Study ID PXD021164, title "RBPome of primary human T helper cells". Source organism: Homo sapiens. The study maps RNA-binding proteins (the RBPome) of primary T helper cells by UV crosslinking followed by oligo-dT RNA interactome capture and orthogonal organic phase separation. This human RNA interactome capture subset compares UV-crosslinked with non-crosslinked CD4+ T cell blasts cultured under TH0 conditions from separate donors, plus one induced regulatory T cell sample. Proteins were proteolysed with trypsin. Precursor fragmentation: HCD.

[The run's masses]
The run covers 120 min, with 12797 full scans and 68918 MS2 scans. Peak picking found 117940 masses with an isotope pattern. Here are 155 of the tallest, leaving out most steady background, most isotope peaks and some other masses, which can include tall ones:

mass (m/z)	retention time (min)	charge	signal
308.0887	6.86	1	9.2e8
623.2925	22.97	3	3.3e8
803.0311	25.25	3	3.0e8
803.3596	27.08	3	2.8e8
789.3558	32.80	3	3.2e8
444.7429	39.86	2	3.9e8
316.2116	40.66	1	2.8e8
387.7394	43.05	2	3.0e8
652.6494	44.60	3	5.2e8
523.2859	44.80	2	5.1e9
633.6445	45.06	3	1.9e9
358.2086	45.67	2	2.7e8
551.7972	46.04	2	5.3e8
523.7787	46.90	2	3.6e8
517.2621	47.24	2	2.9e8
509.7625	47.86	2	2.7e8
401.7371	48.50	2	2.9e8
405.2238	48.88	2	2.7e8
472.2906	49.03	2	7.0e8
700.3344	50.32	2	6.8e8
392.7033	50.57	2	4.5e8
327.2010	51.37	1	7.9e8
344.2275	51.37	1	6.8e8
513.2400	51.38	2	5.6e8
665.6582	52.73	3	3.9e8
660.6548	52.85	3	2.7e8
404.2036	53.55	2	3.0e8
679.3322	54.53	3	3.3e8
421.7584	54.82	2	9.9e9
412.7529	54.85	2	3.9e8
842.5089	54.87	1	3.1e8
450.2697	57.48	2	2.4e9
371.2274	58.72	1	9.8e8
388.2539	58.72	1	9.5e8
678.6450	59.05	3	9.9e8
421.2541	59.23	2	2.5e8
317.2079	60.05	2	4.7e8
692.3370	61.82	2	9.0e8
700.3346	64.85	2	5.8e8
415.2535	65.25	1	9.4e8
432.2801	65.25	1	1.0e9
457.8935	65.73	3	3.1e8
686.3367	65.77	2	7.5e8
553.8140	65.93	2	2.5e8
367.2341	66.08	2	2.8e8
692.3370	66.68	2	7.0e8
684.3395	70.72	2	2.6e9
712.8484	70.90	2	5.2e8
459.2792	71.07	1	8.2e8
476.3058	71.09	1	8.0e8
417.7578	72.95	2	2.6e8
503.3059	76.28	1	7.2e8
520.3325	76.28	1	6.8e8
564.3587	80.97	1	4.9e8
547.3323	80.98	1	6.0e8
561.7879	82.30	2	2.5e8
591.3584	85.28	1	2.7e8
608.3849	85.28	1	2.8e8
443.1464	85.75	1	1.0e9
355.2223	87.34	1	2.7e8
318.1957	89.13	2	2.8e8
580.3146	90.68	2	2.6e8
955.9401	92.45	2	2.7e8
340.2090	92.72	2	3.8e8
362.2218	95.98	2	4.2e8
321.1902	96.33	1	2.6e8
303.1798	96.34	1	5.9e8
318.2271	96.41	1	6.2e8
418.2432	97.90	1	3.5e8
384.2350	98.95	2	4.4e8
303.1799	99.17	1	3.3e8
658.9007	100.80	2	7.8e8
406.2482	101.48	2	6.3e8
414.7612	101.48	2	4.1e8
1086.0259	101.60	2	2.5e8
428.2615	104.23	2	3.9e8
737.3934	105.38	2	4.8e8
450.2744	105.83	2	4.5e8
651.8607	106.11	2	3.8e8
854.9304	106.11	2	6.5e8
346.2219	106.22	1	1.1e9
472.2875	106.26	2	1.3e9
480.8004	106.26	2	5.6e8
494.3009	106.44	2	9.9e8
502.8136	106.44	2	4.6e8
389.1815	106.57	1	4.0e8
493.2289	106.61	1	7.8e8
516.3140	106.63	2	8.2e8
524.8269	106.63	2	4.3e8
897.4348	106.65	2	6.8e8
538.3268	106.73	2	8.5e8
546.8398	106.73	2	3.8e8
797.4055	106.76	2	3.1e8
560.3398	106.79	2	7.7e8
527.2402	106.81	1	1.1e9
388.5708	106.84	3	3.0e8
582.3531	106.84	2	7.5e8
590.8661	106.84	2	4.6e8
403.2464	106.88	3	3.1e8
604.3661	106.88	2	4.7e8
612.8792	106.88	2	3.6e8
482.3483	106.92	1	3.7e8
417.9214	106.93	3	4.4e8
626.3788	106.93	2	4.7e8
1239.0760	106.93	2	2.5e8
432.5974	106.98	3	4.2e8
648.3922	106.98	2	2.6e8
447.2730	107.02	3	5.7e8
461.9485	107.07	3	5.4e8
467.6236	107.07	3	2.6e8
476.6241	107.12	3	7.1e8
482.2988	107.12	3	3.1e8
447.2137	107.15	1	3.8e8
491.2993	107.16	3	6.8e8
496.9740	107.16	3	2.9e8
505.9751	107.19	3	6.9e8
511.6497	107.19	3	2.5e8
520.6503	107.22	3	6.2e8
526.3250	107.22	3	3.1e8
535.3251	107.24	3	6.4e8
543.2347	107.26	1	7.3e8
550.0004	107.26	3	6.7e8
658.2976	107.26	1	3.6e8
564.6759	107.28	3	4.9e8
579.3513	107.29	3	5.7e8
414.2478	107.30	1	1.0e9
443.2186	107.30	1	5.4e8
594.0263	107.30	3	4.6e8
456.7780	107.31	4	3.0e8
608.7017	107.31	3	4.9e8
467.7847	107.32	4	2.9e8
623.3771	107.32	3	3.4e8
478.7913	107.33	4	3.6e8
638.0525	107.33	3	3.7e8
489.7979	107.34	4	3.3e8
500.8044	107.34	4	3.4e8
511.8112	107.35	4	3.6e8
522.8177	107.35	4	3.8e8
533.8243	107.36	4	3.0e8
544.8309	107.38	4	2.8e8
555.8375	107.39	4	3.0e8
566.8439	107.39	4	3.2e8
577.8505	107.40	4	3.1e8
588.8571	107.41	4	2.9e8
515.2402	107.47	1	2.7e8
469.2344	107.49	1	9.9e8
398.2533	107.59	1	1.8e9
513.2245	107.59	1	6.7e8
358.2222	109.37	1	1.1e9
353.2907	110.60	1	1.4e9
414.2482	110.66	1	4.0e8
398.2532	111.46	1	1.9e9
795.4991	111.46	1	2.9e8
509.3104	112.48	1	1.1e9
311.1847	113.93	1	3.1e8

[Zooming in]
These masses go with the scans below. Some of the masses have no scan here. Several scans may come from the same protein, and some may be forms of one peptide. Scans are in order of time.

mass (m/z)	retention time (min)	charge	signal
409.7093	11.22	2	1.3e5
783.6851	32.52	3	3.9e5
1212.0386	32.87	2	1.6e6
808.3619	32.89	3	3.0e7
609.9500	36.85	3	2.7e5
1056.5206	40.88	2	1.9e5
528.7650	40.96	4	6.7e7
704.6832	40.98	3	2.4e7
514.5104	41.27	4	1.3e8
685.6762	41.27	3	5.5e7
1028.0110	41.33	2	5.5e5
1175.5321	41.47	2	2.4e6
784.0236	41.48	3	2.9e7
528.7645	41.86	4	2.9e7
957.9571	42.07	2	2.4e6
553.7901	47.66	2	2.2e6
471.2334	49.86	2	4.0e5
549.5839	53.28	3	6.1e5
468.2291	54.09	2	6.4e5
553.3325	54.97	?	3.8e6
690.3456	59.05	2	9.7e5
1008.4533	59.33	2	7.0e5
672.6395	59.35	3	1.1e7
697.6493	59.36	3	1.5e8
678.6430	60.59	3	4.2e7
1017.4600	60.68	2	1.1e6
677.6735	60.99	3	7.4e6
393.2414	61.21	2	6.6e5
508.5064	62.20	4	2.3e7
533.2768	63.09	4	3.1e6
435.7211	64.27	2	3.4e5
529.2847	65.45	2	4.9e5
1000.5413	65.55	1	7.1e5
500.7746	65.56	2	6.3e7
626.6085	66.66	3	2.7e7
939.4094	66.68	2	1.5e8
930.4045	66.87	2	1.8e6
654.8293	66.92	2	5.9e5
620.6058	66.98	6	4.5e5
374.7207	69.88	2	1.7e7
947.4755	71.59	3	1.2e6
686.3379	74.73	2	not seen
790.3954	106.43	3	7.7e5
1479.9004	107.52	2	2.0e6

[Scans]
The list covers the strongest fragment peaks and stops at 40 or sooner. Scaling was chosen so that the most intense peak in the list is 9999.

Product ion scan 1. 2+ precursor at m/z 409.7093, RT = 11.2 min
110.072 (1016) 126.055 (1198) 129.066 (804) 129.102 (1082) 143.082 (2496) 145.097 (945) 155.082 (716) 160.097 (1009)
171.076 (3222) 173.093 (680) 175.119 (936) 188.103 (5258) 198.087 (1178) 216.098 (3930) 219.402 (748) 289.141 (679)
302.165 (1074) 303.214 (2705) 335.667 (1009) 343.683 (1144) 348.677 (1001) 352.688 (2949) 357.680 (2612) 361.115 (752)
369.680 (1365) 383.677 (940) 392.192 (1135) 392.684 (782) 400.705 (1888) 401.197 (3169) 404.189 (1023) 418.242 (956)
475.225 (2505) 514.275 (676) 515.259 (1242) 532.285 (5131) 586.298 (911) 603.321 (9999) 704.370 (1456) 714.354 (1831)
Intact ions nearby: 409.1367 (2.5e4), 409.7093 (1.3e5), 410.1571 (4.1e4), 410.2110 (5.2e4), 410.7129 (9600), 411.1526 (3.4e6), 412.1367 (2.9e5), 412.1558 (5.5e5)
ID: NTANDRK - almost certain
Source protein: Protease 1 (P15636, Achromobacter lyticus), a common contaminant
Fragment matches: y1-H2O at 129.102, int. TA-CO at 145.097, int. TA-H2O at 155.082, int. TA at 173.093, a2 at 188.103, b2-H2O at 198.087, b2 at 216.098, y5++ at 302.165, y2 at 303.214, y6-H2O++ at 343.683, y6++ at 352.688, precursor-H2O++ at 400.705, precursor-NH3++ at 401.197, y3 at 418.242, y4-H2O at 514.275, y4-NH3 at 515.259, y4 at 532.285, y5-NH3 at 586.298, y5 at 603.321, y6 at 704.370

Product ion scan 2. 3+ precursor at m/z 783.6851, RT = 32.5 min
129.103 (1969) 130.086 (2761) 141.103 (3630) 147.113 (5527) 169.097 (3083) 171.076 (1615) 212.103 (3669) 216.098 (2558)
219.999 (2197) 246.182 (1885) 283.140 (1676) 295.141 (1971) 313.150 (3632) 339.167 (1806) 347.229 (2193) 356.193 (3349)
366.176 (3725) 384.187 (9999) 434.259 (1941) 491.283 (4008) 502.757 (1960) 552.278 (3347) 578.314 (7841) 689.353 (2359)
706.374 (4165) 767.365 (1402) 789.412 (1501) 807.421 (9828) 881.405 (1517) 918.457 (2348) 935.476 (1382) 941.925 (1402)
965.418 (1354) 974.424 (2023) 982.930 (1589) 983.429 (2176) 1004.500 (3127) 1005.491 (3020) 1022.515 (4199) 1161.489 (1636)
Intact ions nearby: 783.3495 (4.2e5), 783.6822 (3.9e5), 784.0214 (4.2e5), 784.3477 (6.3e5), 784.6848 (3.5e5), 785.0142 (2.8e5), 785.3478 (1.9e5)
ID: no confident match

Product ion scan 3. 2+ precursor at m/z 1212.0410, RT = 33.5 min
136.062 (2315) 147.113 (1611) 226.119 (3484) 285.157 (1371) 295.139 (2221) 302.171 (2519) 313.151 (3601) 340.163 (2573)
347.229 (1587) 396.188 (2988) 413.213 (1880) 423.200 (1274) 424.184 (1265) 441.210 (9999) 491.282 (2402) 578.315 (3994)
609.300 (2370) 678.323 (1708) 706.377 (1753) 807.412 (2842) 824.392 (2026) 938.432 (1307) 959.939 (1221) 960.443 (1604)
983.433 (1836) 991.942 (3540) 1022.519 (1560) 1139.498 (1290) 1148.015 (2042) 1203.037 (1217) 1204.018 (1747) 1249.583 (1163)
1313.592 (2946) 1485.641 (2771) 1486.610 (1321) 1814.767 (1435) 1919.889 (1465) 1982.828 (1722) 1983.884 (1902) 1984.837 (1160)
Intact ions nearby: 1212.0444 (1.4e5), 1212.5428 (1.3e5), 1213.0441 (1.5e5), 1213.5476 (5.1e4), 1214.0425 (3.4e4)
ID: (cam)-APNTPASGANGDGSM(ox)SQTQSGSTVK - highly likely
Source protein: Protease 1 (P15636, Achromobacter lyticus), a common contaminant
Fragment matches: y1 at 147.113, b2 at 226.119, int. PNT-H2O at 295.139, int. PNT at 313.151, b3 at 340.163, y3 at 347.229, a4 at 413.213, b4-H2O at 423.200, b4-NH3 at 424.184, b4 at 441.210, y5 at 491.282, y6 at 578.315, b6 at 609.300, b7-H2O at 678.323, y7 at 706.377, y8 at 807.412, b9 at 824.392, b10 at 938.432, y21-CH4SO++ at 959.939, y21-CH4SO++ M+1 at 960.443, y21-NH3++ at 983.433, y21++ at 991.942, y10 at 1022.519, y24-NH3++ at 1139.498, y24++ at 1148.015, precursor-H2O++ at 1203.037, y13 at 1313.592, y15 at 1485.641, y19 at 1814.767

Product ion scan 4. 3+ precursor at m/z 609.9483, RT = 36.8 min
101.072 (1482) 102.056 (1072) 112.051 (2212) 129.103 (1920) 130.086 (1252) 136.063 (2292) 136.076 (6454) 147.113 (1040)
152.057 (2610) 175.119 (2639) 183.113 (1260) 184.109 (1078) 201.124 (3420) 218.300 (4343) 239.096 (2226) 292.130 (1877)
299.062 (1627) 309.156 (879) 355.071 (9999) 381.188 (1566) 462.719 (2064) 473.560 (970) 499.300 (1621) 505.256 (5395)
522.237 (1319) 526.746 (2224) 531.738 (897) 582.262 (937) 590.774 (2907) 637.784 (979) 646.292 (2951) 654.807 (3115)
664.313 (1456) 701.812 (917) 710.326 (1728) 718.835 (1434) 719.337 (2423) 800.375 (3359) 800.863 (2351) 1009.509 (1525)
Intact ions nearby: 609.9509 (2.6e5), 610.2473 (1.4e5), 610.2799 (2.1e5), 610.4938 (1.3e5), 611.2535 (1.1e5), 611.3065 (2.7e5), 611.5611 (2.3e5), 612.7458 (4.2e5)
ID: EVYQQQQYGSGGRGN(deam)R - highly likely
Source protein: Heterogeneous nuclear ribonucleoprotein A/B (HNRNPAB, Q99729)
Fragment matches: immonium Q at 101.072, a1 at 102.056, immonium Y at 136.076, y1 at 175.119, a2 at 201.124, int. YQ at 292.130, y6++ at 309.156, y8++ at 381.188, y9++ at 462.719, y10++ at 526.746, y11-NH3++ at 582.262, y11++ at 590.774, y12-NH3++ at 646.292, y12++ at 654.807, y13-NH3++ at 710.326, y13++ at 718.835, y13++ M+1 at 719.337, y14++ at 800.375

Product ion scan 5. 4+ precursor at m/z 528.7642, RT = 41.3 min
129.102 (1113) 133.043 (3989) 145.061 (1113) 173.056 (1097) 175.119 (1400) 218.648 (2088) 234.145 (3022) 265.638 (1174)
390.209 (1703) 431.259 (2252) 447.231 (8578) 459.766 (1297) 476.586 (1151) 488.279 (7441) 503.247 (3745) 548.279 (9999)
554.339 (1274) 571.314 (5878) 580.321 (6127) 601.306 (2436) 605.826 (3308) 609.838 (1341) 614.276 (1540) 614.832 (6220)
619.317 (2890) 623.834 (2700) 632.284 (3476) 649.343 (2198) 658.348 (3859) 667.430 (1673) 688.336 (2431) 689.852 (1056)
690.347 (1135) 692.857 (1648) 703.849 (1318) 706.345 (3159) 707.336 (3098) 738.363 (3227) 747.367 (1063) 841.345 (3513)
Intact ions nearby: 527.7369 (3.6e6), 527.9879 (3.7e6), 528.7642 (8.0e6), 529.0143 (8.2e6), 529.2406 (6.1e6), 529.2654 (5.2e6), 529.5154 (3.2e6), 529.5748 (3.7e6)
ID: RVLGQLH(cam)GGPSSC(cam)SATGTNR - highly likely
Source protein: Protease 1 (P15636, Achromobacter lyticus), a common contaminant
Fragment matches: immonium C(cam) at 133.043, y1 at 175.119, y5-H2O++ at 265.638, y3 at 390.209, b7++ at 431.259, y4 at 447.231, b8++ at 459.766, b9++ at 488.279, y5 at 548.279, b5 at 554.339, b11-H2O++ at 571.314, b11++ at 580.321, y6-H2O at 601.306, b12-H2O++ at 614.832, y6 at 619.317, b12++ at 623.834, b6 at 667.430, y7-H2O at 688.336, b13++ at 703.849, y7 at 706.345, b14-H2O++ at 738.363, b14++ at 747.367

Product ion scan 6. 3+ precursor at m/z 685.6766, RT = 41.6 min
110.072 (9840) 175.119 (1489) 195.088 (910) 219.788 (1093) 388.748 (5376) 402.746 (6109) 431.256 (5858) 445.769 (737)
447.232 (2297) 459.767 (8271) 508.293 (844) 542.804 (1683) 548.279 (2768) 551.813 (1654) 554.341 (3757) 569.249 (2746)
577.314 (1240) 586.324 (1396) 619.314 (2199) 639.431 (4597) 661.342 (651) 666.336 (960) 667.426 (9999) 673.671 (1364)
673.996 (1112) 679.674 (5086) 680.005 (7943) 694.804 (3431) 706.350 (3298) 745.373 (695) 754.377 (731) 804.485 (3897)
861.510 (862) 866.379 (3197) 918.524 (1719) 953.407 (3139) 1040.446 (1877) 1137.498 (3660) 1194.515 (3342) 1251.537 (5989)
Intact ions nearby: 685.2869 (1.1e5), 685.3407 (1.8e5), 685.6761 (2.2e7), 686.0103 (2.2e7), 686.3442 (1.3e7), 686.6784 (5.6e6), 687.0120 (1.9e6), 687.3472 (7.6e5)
Against scan 5, the neutral mass is about 57.02 Da lighter. Recurring here: scan 5's b5, b6, y1, y4, y5, y6 and y7. Shifted by that mass, divided by the ion's charge: that scan's b7++ to 402.746, b8++ to 431.256, b9++ to 459.767, b11++ to 551.813.
ID: RVLGQLHGGPSSC(cam)SATGTNR - almost certain
Source protein: Protease 1 (P15636, Achromobacter lyticus), a common contaminant
Fragment matches: immonium H at 110.072, y1 at 175.119, int. HG at 195.088, b7++ at 402.746, b8++ at 431.256, y4 at 447.232, b9++ at 459.767, b10++ at 508.293, b11-H2O++ at 542.804, y5 at 548.279, b11++ at 551.813, b5 at 554.341, y11++ at 569.249, b12-H2O++ at 586.324, y6 at 619.314, a6 at 639.431, b13-H2O++ at 666.336, b6 at 667.426, precursor-H2O+++ at 679.674, precursor-NH3+++ at 680.005, y14++ at 694.804, y7 at 706.350, b15-H2O++ at 745.373, b15++ at 754.377, b7 at 804.485, b8 at 861.510, y8 at 866.379, b9 at 918.524, y9 at 953.407, y10 at 1040.446, y11 at 1137.498, y12 at 1194.515, y13 at 1251.537

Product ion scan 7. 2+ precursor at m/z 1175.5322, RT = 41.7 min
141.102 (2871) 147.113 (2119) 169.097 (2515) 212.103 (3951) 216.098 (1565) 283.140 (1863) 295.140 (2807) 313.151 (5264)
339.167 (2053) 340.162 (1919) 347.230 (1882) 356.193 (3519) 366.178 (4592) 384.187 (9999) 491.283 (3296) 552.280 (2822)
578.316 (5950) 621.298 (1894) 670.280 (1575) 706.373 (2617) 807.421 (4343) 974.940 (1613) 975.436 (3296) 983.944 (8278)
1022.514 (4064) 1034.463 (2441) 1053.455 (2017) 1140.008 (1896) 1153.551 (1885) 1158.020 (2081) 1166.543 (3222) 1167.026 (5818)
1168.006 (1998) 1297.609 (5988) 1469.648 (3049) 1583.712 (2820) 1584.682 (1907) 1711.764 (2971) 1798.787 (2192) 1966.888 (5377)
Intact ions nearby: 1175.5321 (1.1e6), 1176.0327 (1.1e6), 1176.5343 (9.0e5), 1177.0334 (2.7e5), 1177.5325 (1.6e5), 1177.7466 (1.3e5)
Relative to scan 3, this peptide measures about 73.02 Da lighter. Shared peaks include scan 3's y1, y3, y5, y6, y7, y8 and y10.
ID: APNTPASGANGDGSMSQTQSGSTVK - almost certain
Source protein: Protease 1 (P15636, Achromobacter lyticus), a common contaminant
Fragment matches: a2 at 141.102, y1 at 147.113, b2 at 169.097, int. PN at 212.103, int. NT at 216.098, b3 at 283.140, int. PNT-H2O at 295.140, int. PNT at 313.151, y3 at 347.230, a4 at 356.193, b4-H2O at 366.178, b4 at 384.187, y5 at 491.283, b6 at 552.280, y6 at 578.316, b7-H2O at 621.298, y7 at 706.373, y8 at 807.421, y21-H2O++ at 974.940, y21-NH3++ at 975.436, y21++ at 983.944, y10 at 1022.514, y22++ at 1034.463, b12 at 1053.455, y24++ at 1140.008, y11 at 1153.551, precursor-H2O++ at 1166.543, precursor-NH3++ at 1167.026, y13 at 1297.609, y15 at 1469.648, y16 at 1583.712, y18 at 1711.764, y19 at 1798.787, y21 at 1966.888

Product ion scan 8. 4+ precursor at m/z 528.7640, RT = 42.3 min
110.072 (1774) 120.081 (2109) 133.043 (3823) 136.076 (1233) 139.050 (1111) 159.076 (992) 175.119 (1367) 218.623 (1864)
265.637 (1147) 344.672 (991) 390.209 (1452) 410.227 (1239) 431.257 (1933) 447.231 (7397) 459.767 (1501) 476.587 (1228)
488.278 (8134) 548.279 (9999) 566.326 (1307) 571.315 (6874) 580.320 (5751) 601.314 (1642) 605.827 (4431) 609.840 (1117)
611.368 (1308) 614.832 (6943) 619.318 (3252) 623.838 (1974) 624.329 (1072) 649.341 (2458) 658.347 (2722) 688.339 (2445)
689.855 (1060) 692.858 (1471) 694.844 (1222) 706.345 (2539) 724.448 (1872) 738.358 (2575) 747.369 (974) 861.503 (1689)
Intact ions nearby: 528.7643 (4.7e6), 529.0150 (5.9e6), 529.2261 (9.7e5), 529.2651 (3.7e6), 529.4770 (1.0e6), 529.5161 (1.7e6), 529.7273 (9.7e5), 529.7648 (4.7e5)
The same precursor as scan 5. A modification may sit on another residue here, which would move the fragments between the two sites. Recurring here: that scan's b12++, b14++, y1, y3, y4, y5, y6 and y7.
ID: (cam)-RVLGQLHGGPSSC(cam)SATGTNR - about even
Source protein: Protease 1 (P15636, Achromobacter lyticus), a common contaminant, if the peptide is right
Fragment matches: immonium H at 110.072, immonium C(cam) at 133.043, int. SA at 159.076, y1 at 175.119, y5-H2O++ at 265.637, y7-H2O++ at 344.672, y3 at 390.209, b7++ at 431.257, y4 at 447.231, b8++ at 459.767, b9++ at 488.278, y5 at 548.279, b11-H2O++ at 571.315, b11++ at 580.320, b5 at 611.368, b12-H2O++ at 614.832, y6 at 619.318, b12++ at 623.838, y7-H2O at 688.339, b13-H2O++ at 694.844, y7 at 706.345, b6 at 724.448, b14-H2O++ at 738.358, b14++ at 747.369, b7 at 861.503

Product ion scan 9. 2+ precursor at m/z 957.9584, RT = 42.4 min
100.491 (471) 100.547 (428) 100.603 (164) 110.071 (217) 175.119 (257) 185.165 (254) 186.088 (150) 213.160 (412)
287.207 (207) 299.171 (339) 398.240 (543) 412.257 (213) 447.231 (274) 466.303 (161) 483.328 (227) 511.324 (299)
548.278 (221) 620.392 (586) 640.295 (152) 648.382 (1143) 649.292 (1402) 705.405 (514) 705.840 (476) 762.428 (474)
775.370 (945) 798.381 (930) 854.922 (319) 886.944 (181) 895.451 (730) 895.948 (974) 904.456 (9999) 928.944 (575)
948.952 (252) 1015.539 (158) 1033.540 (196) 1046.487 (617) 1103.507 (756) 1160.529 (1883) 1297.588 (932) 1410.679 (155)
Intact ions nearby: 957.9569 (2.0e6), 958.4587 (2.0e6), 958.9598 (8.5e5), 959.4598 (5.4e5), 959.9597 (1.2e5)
ID: VLGQLHGGP(ox)SSC(cam)SATGTNR - less likely
Source protein: Protease 1 (P15636, Achromobacter lyticus), a common contaminant, if the peptide is right
Fragment matches: immonium H at 110.071, y1 at 175.119, a2 at 185.165, b2 at 213.160, b4 at 398.240, y4 at 447.231, a5 at 483.328, b5 at 511.324, y5 at 548.278, a6 at 620.392, b13-NH3++ at 640.295, b6 at 648.382, b7 at 705.405, b8 at 762.428, precursor-H2O++ at 948.952

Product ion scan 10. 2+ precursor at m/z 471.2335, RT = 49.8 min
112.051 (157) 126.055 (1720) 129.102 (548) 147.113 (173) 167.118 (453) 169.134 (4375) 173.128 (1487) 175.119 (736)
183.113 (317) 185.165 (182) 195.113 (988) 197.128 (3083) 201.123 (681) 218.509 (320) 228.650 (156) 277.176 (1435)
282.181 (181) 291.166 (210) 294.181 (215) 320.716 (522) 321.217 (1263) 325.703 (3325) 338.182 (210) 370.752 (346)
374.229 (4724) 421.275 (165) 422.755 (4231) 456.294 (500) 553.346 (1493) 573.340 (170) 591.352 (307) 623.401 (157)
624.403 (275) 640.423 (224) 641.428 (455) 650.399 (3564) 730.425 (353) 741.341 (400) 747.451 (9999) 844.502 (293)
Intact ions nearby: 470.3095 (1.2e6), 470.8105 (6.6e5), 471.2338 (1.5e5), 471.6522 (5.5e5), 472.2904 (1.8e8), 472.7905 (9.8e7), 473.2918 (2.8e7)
ID: SLSSFESGK - highly likely
Source protein: Serine/threonine-protein kinase SMG1 (SMG1, Q96Q15)
Fragment matches: y1-H2O at 129.102, y1 at 147.113, a2 at 173.128, b2-H2O at 183.113, b2 at 201.123, y3 at 291.166, y7 at 741.341

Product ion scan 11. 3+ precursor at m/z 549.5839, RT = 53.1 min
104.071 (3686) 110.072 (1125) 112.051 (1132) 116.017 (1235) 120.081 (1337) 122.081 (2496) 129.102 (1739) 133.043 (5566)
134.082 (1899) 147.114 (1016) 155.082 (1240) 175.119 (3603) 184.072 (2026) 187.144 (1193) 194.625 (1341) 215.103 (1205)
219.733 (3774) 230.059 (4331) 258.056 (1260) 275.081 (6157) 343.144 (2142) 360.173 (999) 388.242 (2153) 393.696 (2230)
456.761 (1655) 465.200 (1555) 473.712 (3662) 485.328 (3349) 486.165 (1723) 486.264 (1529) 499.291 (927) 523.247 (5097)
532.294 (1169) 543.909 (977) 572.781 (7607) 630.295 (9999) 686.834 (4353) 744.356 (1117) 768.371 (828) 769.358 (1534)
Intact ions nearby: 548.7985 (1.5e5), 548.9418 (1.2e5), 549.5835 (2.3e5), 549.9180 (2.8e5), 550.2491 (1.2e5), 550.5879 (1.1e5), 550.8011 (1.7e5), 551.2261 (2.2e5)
ID: C(cam)NIDVVC(cam)PEGDGRR - almost certain
Source protein: Protease 1 (P15636, Achromobacter lyticus), a common contaminant
Fragment matches: a1 at 133.043, y1 at 175.119, y3++ at 194.625, int. DV at 215.103, b2-NH3 at 258.056, b2 at 275.081, a3 at 360.173, y3 at 388.242, y7++ at 393.696, y8-NH3++ at 465.200, y8++ at 473.712, b4-NH3 at 486.165, y9++ at 523.247, precursor-NH3+++ at 543.909, y10++ at 572.781, y11++ at 630.295, y12++ at 686.834, y7-H2O at 768.371, y7-NH3 at 769.358

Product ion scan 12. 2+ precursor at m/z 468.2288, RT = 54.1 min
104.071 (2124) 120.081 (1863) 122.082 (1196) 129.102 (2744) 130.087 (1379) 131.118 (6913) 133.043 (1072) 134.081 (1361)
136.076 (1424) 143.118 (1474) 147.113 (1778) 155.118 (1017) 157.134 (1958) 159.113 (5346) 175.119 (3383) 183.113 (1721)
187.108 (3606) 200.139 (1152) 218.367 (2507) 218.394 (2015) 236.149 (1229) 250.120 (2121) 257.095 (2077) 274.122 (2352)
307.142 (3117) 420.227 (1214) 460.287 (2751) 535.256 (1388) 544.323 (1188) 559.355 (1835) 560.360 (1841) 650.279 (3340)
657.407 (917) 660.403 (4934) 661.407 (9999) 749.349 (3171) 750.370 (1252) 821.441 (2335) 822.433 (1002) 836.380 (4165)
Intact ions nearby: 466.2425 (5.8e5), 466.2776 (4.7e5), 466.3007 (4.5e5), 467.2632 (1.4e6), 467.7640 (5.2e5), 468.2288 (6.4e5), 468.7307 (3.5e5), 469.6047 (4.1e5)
ID: VSVDDLC(cam)K - almost certain
Source protein: Serine/threonine-protein kinase SMG1 (SMG1, Q96Q15)
Fragment matches: y1-H2O at 129.102, y1-NH3 at 130.087, immonium C(cam) at 133.043, y1 at 147.113, a2 at 159.113, b2 at 187.108, y2 at 307.142, y3 at 420.227, y4 at 535.256, y5 at 650.279, y6 at 749.349, y7 at 836.380

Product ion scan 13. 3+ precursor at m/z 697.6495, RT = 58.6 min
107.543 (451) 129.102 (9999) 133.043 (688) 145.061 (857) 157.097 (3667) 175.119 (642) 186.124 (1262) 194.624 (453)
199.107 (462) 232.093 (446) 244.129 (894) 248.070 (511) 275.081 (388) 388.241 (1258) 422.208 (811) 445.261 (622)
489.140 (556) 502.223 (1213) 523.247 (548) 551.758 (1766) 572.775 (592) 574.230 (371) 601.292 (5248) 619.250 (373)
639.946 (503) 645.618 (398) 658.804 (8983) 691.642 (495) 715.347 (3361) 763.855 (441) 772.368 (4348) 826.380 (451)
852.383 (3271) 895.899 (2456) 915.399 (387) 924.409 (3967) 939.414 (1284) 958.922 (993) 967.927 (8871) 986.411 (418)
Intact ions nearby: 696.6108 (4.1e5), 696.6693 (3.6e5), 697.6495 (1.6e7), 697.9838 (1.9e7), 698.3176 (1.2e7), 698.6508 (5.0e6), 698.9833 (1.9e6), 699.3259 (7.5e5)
ID: GVSGSC(cam)NIDVVC(cam)PE(cam)GDGRR - about even; else GVSGSC(cam)NIDVVC(cam)PEGD(cam)GRR - less likely
Source protein: Protease 1 (P15636, Achromobacter lyticus), a common contaminant, if the peptide is right
Fragment matches for the first candidate: a2 at 129.102, immonium C(cam) at 133.043, int. SG at 145.061, b2 at 157.097, y1 at 175.119, y3++ at 194.624, int. SGS at 232.093, b3 at 244.129, int. SC(cam) at 248.070, int. C(cam)N at 275.081, y3 at 388.241, y7++ at 422.208, y8++ at 502.223, y9++ at 551.758, y10++ at 601.292, y17+++ at 645.618, y11++ at 658.804, precursor-H2O+++ at 691.642, y12++ at 715.347, y13-NH3++ at 763.855, y13++ at 772.368, y7-NH3 at 826.380, y14++ at 852.383, y15++ at 895.899, y16-H2O++ at 915.399, y16++ at 924.409, b18++ at 958.922, y17++ at 967.927, y8-NH3 at 986.411

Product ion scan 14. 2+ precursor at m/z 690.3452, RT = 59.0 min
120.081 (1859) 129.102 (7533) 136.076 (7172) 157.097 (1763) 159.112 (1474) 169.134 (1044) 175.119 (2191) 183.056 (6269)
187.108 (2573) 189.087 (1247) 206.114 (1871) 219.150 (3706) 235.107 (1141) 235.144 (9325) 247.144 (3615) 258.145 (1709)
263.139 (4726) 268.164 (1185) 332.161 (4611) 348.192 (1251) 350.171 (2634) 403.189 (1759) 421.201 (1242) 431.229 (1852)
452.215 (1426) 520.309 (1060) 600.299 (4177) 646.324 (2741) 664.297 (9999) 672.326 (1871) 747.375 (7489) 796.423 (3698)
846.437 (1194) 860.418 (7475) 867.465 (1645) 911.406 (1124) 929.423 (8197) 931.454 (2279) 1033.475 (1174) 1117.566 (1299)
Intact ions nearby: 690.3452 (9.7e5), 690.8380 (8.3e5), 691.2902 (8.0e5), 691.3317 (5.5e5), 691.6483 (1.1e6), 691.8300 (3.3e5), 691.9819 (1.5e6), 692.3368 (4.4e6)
ID: YVSVAPVPDTM(ox)GK - almost certain
Source protein: Telomerase-binding protein EST1A (SMG6, Q86US8)
Fragment matches: y1-H2O at 129.102, immonium Y at 136.076, y2-NH3 at 187.108, a2 at 235.144, int. SVA at 258.145, b2 at 263.139, int. VAP at 268.164, b3-H2O at 332.161, b3 at 350.171, b4-H2O at 431.229, y4 at 452.215, y12-NH3++ at 600.299, y6 at 664.297, y8-CH4SO at 796.423, y8 at 860.418, y9 at 931.454, y11 at 1117.566

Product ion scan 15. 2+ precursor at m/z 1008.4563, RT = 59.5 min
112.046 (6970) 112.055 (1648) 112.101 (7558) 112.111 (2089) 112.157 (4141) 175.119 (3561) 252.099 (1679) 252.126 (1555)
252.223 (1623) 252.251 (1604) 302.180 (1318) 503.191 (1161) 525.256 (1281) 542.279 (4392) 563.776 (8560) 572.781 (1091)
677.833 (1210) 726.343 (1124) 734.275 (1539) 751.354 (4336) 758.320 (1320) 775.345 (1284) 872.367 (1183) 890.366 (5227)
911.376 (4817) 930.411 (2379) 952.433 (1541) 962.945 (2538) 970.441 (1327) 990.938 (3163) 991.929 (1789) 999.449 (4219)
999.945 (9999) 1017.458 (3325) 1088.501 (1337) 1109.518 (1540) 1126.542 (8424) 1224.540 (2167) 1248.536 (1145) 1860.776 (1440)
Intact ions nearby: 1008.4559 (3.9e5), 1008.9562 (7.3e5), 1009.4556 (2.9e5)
ID: GVSGSC(cam)NIDVVC(cam)PEGD(-h2o)GRR - less likely
Source protein: Protease 1 (P15636, Achromobacter lyticus), a common contaminant, if the peptide is right
Fragment matches: y1 at 175.119, int. C(cam)NID at 503.191, y5-NH3 at 525.256, y5 at 542.279, y10++ at 563.776, y12++ at 677.833, y13-NH3++ at 726.343, y7-NH3 at 751.354, b8-NH3 at 758.320, b8 at 775.345, b9-H2O at 872.367, b9 at 890.366, y8-NH3 at 911.376, y17++ at 930.411, precursor-H2O++ at 999.449, precursor-NH3++ at 999.945, b11 at 1088.501, y10-NH3 at 1109.518, y10 at 1126.542, y11-NH3 at 1224.540, b12 at 1248.536

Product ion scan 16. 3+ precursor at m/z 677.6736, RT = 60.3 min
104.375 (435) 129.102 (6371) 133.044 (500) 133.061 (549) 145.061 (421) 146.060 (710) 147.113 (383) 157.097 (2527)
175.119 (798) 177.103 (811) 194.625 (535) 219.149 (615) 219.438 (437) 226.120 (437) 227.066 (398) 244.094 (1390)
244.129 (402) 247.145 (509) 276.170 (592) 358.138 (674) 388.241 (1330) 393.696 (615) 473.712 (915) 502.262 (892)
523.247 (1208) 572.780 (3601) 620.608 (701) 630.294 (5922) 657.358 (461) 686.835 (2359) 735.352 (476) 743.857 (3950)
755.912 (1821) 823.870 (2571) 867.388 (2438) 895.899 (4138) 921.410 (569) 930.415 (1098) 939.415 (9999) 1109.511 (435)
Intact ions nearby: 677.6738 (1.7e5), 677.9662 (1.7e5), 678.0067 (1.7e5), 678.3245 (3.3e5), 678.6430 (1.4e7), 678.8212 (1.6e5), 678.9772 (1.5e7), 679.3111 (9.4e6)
ID: DQNYPGAIAIH(cam)HPNVAEK - less likely; else DQNYPGAIAIHH(cam)PNVAEK - less likely
Source protein: Protease 1 (P15636, Achromobacter lyticus), a common contaminant, if the peptide is right
Fragment matches for the first candidate: y1-H2O at 129.102, y1 at 147.113, b2-NH3 at 227.066, b2 at 244.094, b3 at 358.138, y6 at 657.358, y14++ at 755.912

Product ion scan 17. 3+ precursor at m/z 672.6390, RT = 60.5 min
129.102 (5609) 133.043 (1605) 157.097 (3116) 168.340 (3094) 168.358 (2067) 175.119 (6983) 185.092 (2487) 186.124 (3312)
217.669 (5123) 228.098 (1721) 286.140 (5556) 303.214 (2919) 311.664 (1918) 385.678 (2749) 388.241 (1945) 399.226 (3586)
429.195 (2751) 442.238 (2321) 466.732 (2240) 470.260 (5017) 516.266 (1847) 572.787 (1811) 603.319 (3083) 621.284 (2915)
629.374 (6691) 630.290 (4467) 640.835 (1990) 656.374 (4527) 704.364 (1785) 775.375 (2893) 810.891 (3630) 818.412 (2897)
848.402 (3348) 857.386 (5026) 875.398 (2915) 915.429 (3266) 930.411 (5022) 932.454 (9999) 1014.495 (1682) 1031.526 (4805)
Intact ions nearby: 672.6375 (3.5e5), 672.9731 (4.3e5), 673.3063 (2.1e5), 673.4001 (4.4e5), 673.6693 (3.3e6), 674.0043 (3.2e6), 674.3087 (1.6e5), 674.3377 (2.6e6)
ID: GVSGSC(cam)NID(-h2o)VVC(cam)PEGDGRR - less likely; else GVSGS(-h2o)C(cam)NIDVVC(cam)PEGDGRR - less likely; else GVS(-h2o)GSC(cam)NIDVVC(cam)PEGDGRR - less likely
Source protein: Protease 1 (P15636, Achromobacter lyticus), a common contaminant, if the peptide is right
Fragment matches for the first candidate: a2 at 129.102, immonium C(cam) at 133.043, b2 at 157.097, y1 at 175.119, y3 at 388.241, y11++ at 621.284, y17++ at 930.411

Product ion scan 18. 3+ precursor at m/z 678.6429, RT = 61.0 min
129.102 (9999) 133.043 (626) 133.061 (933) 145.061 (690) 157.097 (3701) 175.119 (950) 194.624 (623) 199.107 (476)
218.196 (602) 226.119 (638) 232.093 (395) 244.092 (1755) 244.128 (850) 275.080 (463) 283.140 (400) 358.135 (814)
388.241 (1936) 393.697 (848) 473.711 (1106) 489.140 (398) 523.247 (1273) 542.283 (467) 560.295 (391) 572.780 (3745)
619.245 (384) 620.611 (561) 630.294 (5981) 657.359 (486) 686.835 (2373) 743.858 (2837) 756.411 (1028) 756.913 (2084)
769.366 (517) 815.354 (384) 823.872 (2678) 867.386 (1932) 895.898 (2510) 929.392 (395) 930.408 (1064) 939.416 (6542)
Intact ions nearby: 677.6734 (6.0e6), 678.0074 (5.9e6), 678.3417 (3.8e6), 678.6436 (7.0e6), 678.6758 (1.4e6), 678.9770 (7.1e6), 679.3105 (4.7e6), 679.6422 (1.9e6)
Against scan 11, this peptide measures about 387.18 Da heavier. The peaks in common include that scan's y3, y3++, y7++, y8++, y9++, y10++, y11++ and y12++.
ID: GVSGSC(cam)NIDVVC(cam)PEGDGRR - almost certain
Source protein: Protease 1 (P15636, Achromobacter lyticus), a common contaminant
Fragment matches: a2 at 129.102, immonium C(cam) at 133.043, int. SG at 145.061, b2 at 157.097, y1 at 175.119, y3++ at 194.624, b3-H2O at 226.119, int. SGS at 232.093, b3 at 244.128, int. C(cam)N at 275.080, b4-H2O at 283.140, y3 at 388.241, y7++ at 393.697, y8++ at 473.711, y9++ at 523.247, y5-H2O at 542.283, y5 at 560.295, y10++ at 572.780, y11++ at 630.294, y12++ at 686.835, y13++ at 743.858, y14-NH3++ at 815.354, y14++ at 823.872, y15++ at 867.386, y16++ at 895.898, y8-NH3 at 929.392, b18++ at 930.408, y17++ at 939.416

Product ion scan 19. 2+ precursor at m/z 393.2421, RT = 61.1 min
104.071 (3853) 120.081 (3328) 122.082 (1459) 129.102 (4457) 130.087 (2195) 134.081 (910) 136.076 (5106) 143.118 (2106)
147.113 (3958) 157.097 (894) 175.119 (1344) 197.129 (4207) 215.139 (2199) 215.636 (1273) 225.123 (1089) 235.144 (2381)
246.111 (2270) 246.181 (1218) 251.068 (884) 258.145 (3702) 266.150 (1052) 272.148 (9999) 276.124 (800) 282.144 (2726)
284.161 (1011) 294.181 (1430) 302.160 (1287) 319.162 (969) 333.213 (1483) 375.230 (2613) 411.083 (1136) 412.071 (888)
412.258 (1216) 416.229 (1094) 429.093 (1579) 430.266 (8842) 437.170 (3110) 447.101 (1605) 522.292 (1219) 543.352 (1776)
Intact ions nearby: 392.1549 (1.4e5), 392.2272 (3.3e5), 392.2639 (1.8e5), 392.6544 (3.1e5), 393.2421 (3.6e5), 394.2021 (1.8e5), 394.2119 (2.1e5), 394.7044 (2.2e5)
ID: ELLPSVK - almost certain
Source protein: Telomerase-binding protein EST1A (SMG6, Q86US8) (or a close relative)
Fragment matches: y1-H2O at 129.102, y1-NH3 at 130.087, y1 at 147.113, a2 at 215.139, y4++ at 215.636, b2-H2O at 225.123, y2 at 246.181, int. PSV-H2O at 266.150, int. PSV at 284.161, y3 at 333.213, y4-H2O at 412.258, y4 at 430.266, b5-H2O at 522.292, y5 at 543.352

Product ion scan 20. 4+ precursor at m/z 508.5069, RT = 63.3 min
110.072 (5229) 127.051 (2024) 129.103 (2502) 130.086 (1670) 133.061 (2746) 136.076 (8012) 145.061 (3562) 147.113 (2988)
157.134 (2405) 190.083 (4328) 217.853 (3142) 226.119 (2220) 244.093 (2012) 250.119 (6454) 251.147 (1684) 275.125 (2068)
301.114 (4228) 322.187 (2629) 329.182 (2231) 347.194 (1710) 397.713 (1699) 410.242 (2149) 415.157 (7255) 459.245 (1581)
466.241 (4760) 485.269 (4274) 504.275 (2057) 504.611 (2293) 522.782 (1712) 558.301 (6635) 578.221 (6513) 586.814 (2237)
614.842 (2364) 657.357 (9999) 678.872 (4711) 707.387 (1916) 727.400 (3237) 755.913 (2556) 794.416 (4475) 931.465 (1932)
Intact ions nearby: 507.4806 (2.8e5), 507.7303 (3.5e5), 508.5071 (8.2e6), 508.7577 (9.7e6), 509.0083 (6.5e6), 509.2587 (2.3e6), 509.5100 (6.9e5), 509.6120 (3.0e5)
ID: (cam)-DQNYPGAIAIHHPNVAEK - more likely than not; else D(cam)QNYPGAIAIHHPNVAEK - less likely
Source protein: Protease 1 (P15636, Achromobacter lyticus), a common contaminant, if the peptide is right
Fragment matches for the first candidate: immonium H at 110.072, y1-H2O at 129.103, y1-NH3 at 130.086, immonium Y at 136.076, a1 at 145.061, y1 at 147.113, int. PGA at 226.119, int. HH at 275.125, b2 at 301.114, int. AIH at 322.187, y6++ at 329.182, y3 at 347.194, y7++ at 397.713, int. PGAIA at 410.242, b3 at 415.157, int. AIHH at 459.245, y8++ at 466.241, y14+++ at 485.269, y9++ at 522.782, y10++ at 558.301, b4 at 578.221, y11++ at 614.842, y6 at 657.357, y13++ at 678.872, y14++ at 727.400, y7 at 794.416

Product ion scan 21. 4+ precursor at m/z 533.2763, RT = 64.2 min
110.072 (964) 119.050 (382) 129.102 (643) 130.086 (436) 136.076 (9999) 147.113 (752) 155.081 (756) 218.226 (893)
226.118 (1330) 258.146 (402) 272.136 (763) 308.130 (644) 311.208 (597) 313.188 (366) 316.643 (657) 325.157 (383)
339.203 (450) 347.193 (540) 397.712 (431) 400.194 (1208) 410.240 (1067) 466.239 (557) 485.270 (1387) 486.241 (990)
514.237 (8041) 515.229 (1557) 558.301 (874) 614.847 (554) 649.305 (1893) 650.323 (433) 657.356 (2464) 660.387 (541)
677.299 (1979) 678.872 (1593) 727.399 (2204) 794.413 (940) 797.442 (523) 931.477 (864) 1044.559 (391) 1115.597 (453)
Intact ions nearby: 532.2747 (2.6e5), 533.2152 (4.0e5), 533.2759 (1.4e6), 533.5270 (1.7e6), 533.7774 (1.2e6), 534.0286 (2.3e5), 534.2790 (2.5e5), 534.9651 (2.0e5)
ID: RDQNYPGAIAIHHPNVAEK - almost certain
Source protein: Protease 1 (P15636, Achromobacter lyticus), a common contaminant
Fragment matches: immonium H at 110.072, y1-H2O at 129.102, y1-NH3 at 130.086, immonium Y at 136.076, y1 at 147.113, int. PG at 155.081, int. PGA at 226.118, y2-H2O at 258.146, b2 at 272.136, int. GAIA at 313.188, int. PGAI at 339.203, y3 at 347.193, y7++ at 397.712, b3 at 400.194, int. PGAIA at 410.240, y8++ at 466.239, y14+++ at 485.270, a4 at 486.241, b4 at 514.237, y10++ at 558.301, y11++ at 614.847, a5 at 649.305, y6 at 657.356, b5 at 677.299, y13++ at 678.872, y14++ at 727.399, y7 at 794.413, y8 at 931.477, y9 at 1044.559, y10 at 1115.597

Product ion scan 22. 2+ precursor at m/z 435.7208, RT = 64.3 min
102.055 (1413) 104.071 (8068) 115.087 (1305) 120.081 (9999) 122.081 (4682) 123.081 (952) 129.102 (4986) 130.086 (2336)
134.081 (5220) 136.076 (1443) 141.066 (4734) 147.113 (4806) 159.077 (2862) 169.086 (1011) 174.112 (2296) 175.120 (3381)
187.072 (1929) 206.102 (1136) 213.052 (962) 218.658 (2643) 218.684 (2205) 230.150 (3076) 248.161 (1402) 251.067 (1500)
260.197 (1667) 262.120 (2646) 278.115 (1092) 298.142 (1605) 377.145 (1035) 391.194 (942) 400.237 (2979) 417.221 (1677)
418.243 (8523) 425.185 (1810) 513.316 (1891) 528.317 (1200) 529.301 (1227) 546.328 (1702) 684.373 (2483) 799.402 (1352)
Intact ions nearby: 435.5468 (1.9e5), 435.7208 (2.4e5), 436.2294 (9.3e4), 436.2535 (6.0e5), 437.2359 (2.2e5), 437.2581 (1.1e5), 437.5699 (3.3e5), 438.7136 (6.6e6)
ID: ADFNYIK - highly likely
Source protein: Serine/threonine-protein kinase SMG1 (SMG1, Q96Q15)
Fragment matches: immonium F at 120.081, y1-H2O at 129.102, y1-NH3 at 130.086, immonium Y at 136.076, y1 at 147.113, a2 at 159.077, b2 at 187.072, y2 at 260.197, int. DFN at 377.145, y6-H2O++ at 391.194, int. FNY at 425.185, y5 at 684.373, y6 at 799.402

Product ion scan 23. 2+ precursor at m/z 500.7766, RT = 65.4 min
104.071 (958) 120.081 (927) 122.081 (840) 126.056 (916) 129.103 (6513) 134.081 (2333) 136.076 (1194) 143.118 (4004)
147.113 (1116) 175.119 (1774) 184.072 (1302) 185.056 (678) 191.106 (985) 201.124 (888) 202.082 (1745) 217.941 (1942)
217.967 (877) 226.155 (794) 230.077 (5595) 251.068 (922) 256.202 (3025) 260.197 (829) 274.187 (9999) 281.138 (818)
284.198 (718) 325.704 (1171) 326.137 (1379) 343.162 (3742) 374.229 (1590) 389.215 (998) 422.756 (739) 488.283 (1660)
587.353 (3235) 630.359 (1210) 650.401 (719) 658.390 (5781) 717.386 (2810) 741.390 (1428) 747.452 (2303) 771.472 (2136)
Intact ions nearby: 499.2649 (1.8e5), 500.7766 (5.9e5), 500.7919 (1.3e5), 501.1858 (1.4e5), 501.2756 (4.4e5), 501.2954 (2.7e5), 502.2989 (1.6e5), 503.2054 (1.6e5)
ID: NDLAVVDVR - almost certain
Source protein: Nucleolin (NCL, P19338)
Fragment matches: y1 at 175.119, a2 at 202.082, b2 at 230.077, y2 at 274.187, int. LAV at 284.198, b3-NH3 at 326.137, b3 at 343.162, y3 at 389.215, y4 at 488.283, y5 at 587.353, y6 at 658.390, y7 at 771.472

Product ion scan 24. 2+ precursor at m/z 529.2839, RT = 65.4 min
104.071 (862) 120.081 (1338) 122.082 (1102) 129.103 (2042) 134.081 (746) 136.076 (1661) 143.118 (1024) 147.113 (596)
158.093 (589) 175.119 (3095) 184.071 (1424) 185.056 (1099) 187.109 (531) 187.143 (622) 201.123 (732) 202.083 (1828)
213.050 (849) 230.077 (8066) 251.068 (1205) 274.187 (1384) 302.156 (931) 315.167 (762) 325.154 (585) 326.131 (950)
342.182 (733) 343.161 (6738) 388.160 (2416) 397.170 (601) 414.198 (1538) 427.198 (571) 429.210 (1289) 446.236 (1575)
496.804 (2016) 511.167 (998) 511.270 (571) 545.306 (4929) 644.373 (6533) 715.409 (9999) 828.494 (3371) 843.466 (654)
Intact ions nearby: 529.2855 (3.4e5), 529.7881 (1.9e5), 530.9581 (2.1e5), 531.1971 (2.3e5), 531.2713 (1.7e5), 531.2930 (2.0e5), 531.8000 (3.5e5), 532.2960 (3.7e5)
Against scan 23, this peptide measures about 57.01 Da heavier. Shared peaks include scan 23's b2, b3, y1 and y2. Moved by the same mass: that scan's y3 to 446.236, y4 to 545.306, y5 to 644.373, y6 to 715.409, y7 to 828.494.
ID: NDLAVVD(cam)VR - highly likely
Source protein: Nucleolin (NCL, P19338)
Fragment matches: y1-NH3 at 158.093, y1 at 175.119, a2 at 202.083, b2-NH3 at 213.050, b2 at 230.077, y2 at 274.187, a3 at 315.167, b3-H2O at 325.154, b3-NH3 at 326.131, b3 at 343.161, b4-NH3 at 397.170, b4 at 414.198, y3-NH3 at 429.210, y3 at 446.236, y4 at 545.306, y5 at 644.373, y6 at 715.409, y7 at 828.494

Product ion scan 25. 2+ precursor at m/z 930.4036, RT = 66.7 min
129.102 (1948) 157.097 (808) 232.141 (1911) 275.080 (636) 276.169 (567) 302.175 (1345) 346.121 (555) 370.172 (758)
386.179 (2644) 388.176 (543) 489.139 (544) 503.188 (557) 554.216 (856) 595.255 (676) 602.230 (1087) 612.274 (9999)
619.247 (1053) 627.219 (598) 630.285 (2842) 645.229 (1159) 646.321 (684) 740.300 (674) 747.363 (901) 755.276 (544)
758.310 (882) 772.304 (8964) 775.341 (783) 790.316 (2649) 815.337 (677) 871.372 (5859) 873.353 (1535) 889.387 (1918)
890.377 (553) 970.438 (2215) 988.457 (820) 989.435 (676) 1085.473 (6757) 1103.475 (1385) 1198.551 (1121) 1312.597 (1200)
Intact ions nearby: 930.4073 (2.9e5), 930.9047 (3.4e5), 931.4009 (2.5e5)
ID: unassigned

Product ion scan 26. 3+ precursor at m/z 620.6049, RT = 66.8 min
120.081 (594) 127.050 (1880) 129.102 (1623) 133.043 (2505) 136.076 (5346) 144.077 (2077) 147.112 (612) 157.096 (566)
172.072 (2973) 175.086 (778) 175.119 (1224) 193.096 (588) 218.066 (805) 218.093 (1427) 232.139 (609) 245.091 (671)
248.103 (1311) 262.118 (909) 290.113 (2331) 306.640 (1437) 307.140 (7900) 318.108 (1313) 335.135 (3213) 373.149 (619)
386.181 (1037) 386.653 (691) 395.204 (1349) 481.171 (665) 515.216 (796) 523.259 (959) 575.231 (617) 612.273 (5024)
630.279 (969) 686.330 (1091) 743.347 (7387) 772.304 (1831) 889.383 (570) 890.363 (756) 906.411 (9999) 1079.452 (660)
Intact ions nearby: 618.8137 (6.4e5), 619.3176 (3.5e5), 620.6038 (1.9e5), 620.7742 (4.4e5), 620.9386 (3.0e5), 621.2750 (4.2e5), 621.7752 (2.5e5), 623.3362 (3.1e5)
ID: unassigned

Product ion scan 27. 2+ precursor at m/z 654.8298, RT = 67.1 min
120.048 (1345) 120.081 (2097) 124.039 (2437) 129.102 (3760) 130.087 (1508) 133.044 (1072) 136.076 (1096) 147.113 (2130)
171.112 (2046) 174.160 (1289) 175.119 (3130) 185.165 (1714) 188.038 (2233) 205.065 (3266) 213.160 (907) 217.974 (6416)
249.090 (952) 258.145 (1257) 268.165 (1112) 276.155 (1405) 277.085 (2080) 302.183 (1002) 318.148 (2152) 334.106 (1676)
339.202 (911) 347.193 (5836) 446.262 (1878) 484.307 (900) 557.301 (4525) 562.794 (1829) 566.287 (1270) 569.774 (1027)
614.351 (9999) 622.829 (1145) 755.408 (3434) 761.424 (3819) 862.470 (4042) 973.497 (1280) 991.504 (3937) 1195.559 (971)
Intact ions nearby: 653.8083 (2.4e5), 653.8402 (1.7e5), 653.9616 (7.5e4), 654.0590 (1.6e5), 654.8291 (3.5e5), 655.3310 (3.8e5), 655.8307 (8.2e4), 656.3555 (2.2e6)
ID: IGM(ox)ETFPAVAEK - almost certain
Source protein: Telomerase-binding protein EST1A (SMG6, Q86US8)
Fragment matches: immonium F at 120.081, y1-H2O at 129.102, y1-NH3 at 130.087, y1 at 147.113, b2 at 171.112, int. GM(ox) at 205.065, int. M(ox)E-CO at 249.090, y2-H2O at 258.145, int. PAV at 268.165, y2 at 276.155, int. M(ox)E at 277.085, b3 at 318.148, int. GM(ox)E at 334.106, int. PAVA at 339.202, y3 at 347.193, y4 at 446.262, y10++ at 569.774, y6 at 614.351, precursor-CH4SO++ at 622.829, y7 at 761.424, y8 at 862.470, y9-H2O at 973.497, y9 at 991.504, y11 at 1195.559

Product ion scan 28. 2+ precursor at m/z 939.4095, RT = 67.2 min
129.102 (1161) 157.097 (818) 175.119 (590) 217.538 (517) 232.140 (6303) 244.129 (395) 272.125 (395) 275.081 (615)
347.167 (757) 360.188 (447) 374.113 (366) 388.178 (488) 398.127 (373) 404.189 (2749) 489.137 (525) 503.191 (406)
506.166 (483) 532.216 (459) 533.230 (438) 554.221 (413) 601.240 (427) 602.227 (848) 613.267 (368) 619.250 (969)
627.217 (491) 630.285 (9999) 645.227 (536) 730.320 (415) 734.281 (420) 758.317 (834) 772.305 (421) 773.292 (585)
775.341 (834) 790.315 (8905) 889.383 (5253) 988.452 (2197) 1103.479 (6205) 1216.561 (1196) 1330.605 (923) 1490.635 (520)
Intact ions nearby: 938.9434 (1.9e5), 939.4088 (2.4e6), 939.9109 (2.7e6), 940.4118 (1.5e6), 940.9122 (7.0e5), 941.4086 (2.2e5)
Against scan 18, the neutral mass is about 156.10 Da lighter. Recurring here: scan 18's b2, b3 and y1. Moved by the same mass: that scan's y3 to 232.140 (y2 here), y5 to 404.189 (y4 here).
ID: GVSGSC(cam)NIDVVC(cam)PEGDGR - almost certain
Source protein: Protease 1 (P15636, Achromobacter lyticus), a common contaminant
Fragment matches: a2 at 129.102, b2 at 157.097, y1 at 175.119, y2 at 232.140, b3 at 244.129, int. C(cam)N at 275.081, y3 at 347.167, y4 at 404.189, int. C(cam)NID at 503.191, y5 at 533.230, y6 at 630.285, b7-NH3 at 645.227, b8-NH3 at 758.317, y7-H2O at 772.305, y7-NH3 at 773.292, b8 at 775.341, y7 at 790.315, y8 at 889.383, y9 at 988.452, y10 at 1103.479, y11 at 1216.561, y12 at 1330.605, y13 at 1490.635

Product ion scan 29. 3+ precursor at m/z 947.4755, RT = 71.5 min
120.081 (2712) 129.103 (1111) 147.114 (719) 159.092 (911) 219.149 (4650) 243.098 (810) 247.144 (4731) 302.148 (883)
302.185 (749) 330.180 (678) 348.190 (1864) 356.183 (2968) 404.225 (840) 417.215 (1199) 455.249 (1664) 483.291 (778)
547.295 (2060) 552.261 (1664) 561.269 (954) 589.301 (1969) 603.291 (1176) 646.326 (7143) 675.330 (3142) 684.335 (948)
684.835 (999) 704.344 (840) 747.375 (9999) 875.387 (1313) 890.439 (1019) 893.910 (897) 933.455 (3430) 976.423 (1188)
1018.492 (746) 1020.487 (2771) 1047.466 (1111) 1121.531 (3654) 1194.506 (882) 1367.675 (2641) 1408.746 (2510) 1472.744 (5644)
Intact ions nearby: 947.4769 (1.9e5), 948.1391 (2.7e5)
ID: FVTSTSDHFVEGQTVAAKVTNVDEEK selected as M+2 - about even
Source protein: Protein RRP5 homolog (PDCD11, Q14690), if the peptide is right
Fragment matches: immonium F at 120.081, y1-H2O at 129.103, y1 at 147.114, a2 at 219.149, b2 at 247.144, b3-H2O at 330.180, b3 at 348.190, b4-H2O at 417.215, b10-H2O++ at 552.261, b10++ at 561.269, b8 at 875.387, y8 at 933.455, b10 at 1121.531

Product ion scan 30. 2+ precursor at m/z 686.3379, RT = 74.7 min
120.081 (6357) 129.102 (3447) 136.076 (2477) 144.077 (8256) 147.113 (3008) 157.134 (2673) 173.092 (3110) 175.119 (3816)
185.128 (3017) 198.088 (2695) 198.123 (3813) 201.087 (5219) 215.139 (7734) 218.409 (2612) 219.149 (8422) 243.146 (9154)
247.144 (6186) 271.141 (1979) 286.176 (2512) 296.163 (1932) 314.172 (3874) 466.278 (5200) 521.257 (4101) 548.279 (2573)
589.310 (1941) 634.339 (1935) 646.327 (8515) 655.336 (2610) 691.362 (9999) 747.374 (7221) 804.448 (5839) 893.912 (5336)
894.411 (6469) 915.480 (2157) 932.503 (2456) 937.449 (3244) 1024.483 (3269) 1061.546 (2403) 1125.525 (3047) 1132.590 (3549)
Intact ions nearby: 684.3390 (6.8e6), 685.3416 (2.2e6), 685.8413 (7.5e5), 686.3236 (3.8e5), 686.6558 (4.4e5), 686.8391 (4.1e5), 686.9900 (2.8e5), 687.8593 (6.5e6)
ID: VFTSW(kyn)TGGGAAASR - highly likely
Source protein: Protease 1 (P15636, Achromobacter lyticus), a common contaminant
Fragment matches: immonium F at 120.081, y1 at 175.119, a2 at 219.149, b2 at 247.144, int. GAAA at 271.141, y7 at 589.310, y8 at 646.327, y9 at 747.374, y10 at 937.449, y11 at 1024.483, y12 at 1125.525

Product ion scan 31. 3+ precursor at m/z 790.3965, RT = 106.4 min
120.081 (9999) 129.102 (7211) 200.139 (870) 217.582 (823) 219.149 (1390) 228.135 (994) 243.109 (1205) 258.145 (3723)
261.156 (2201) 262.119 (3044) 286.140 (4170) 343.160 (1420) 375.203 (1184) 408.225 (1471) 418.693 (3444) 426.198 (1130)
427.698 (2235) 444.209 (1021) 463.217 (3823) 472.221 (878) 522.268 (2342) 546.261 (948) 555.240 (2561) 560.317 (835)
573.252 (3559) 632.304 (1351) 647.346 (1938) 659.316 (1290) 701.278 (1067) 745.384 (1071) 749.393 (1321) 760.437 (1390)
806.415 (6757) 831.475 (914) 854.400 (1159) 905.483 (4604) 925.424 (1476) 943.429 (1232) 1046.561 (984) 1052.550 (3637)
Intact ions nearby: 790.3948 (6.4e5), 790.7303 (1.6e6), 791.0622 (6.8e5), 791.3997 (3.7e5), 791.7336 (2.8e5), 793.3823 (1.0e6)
ID: (cam)-VEGTEPTTAFNLFVGNLNFNK - about even; else VE(cam)GTEPTTAFNLFVGNLNFNK - less likely
Source protein: Nucleolin (NCL, P19338), if the peptide is right
Fragment matches for the first candidate: immonium F at 120.081, a1 at 129.102, int. NL-CO at 200.139, int. NL at 228.135, a2 at 258.145, y2 at 261.156, int. FN at 262.119, b2 at 286.140, b3 at 343.160, y6++ at 375.203, y3 at 408.225, b4-H2O at 426.198, b4 at 444.209, y4 at 522.268, b5-H2O at 555.240, b5 at 573.252, int. PTTAFN at 632.304, y6 at 749.393, y7 at 806.415, y8 at 905.483, b9-H2O at 925.424, b9 at 943.429, y9 at 1052.550

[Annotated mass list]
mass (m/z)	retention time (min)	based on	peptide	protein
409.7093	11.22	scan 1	NTANDRK	Protease 1 (P15636) of Achromobacter lyticus, a contaminant
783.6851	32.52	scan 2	unknown	-
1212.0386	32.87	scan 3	(cam)-APNTPASGANGDGSM(ox)SQTQSGSTVK	Protease 1 (P15636) of Achromobacter lyticus, a contaminant
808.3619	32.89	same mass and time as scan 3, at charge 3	(cam)-APNTPASGANGDGSM(ox)SQTQSGSTVK	Protease 1 (P15636) of Achromobacter lyticus, a contaminant
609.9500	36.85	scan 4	EVYQQQQYGSGGRGN(deam)R	HNRNPAB
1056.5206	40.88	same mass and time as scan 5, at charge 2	RVLGQLH(cam)GGPSSC(cam)SATGTNR	Protease 1 (P15636) of Achromobacter lyticus, a contaminant
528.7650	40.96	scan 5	RVLGQLH(cam)GGPSSC(cam)SATGTNR	Protease 1 (P15636) of Achromobacter lyticus, a contaminant
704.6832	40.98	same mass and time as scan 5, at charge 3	RVLGQLH(cam)GGPSSC(cam)SATGTNR	Protease 1 (P15636) of Achromobacter lyticus, a contaminant
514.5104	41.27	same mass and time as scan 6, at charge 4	RVLGQLHGGPSSC(cam)SATGTNR	Protease 1 (P15636) of Achromobacter lyticus, a contaminant
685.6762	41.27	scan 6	RVLGQLHGGPSSC(cam)SATGTNR	Protease 1 (P15636) of Achromobacter lyticus, a contaminant
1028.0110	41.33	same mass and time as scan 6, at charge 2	RVLGQLHGGPSSC(cam)SATGTNR	Protease 1 (P15636) of Achromobacter lyticus, a contaminant
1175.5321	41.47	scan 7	APNTPASGANGDGSMSQTQSGSTVK	Protease 1 (P15636) of Achromobacter lyticus, a contaminant
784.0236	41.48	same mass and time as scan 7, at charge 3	APNTPASGANGDGSMSQTQSGSTVK	Protease 1 (P15636) of Achromobacter lyticus, a contaminant
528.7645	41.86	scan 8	(cam)-RVLGQLHGGPSSC(cam)SATGTNR (uncertain)	Protease 1 (P15636) of Achromobacter lyticus, a contaminant, if the peptide is right
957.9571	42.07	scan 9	VLGQLHGGP(ox)SSC(cam)SATGTNR (only a guess)	Protease 1 (P15636) of Achromobacter lyticus, a contaminant, if the peptide is right
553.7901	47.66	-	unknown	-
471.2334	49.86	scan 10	SLSSFESGK	SMG1
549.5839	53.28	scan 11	C(cam)NIDVVC(cam)PEGDGRR	Protease 1 (P15636) of Achromobacter lyticus, a contaminant
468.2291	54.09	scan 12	VSVDDLC(cam)K	SMG1
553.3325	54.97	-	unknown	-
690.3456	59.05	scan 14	YVSVAPVPDTM(ox)GK	SMG6
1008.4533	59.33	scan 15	GVSGSC(cam)NIDVVC(cam)PEGD(-h2o)GRR (only a guess)	Protease 1 (P15636) of Achromobacter lyticus, a contaminant, if the peptide is right
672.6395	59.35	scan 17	GVSGSC(cam)NID(-h2o)VVC(cam)PEGDGRR (only a guess)	Protease 1 (P15636) of Achromobacter lyticus, a contaminant, if the peptide is right
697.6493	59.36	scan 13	GVSGSC(cam)NIDVVC(cam)PE(cam)GDGRR (only a guess)	Protease 1 (P15636) of Achromobacter lyticus, a contaminant, if the peptide is right
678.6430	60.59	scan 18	GVSGSC(cam)NIDVVC(cam)PEGDGRR	Protease 1 (P15636) of Achromobacter lyticus, a contaminant
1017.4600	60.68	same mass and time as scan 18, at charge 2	GVSGSC(cam)NIDVVC(cam)PEGDGRR	Protease 1 (P15636) of Achromobacter lyticus, a contaminant
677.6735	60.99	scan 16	DQNYPGAIAIH(cam)HPNVAEK (only a guess)	Protease 1 (P15636) of Achromobacter lyticus, a contaminant, if the peptide is right
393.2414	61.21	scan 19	ELLPSVK	SMG6 (or a close relative)
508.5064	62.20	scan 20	(cam)-DQNYPGAIAIHHPNVAEK (uncertain)	Protease 1 (P15636) of Achromobacter lyticus, a contaminant, if the peptide is right
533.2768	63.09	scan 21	RDQNYPGAIAIHHPNVAEK	Protease 1 (P15636) of Achromobacter lyticus, a contaminant
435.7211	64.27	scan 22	ADFNYIK	SMG1
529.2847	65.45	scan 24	NDLAVVD(cam)VR	NCL
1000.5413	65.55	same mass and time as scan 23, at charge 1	NDLAVVDVR	NCL
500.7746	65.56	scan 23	NDLAVVDVR	NCL
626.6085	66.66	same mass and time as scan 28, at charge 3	GVSGSC(cam)NIDVVC(cam)PEGDGR	Protease 1 (P15636) of Achromobacter lyticus, a contaminant
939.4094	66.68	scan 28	GVSGSC(cam)NIDVVC(cam)PEGDGR	Protease 1 (P15636) of Achromobacter lyticus, a contaminant
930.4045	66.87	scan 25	unknown	-
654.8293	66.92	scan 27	IGM(ox)ETFPAVAEK	SMG6
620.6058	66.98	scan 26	unknown	-
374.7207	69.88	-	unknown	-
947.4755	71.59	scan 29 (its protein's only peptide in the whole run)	FVTSTSDHFVEGQTVAAKVTNVDEEK selected as M+2 (uncertain)	PDCD11, if the peptide is right (rests on one peptide)
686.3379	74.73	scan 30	VFTSW(kyn)TGGGAAASR	Protease 1 (P15636) of Achromobacter lyticus, a contaminant
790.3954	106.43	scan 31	(cam)-VEGTEPTTAFNLFVGNLNFNK (uncertain)	NCL, if the peptide is right
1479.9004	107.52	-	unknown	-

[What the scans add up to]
- Scans 1, 3, 5, 6, 7, 11, 18, 21, 28 and 30: 8 peptides of Protease 1 (P15636, Achromobacter lyticus), a common contaminant. These scans cover residues 206-224, 248-254, 287-311, 342-360, 409-428 and 435-448 of its 653 residues. Scans 8, 9, 13, 15, 16, 17 and 20 may belong here too.
- Scans 10, 12 and 22: 3 peptides of Serine/threonine-protein kinase SMG1 (SMG1, Q96Q15). These scans cover residues 1226-1241 and 3132-3139 of its 3661 residues.
- Scans 14, 19 and 27: 3 peptides of Telomerase-binding protein EST1A (SMG6, Q86US8). These scans cover residues 907-918, 1021-1027 and 1153-1165 of its 1419 residues. 1 of the peptides could also come from a close relative.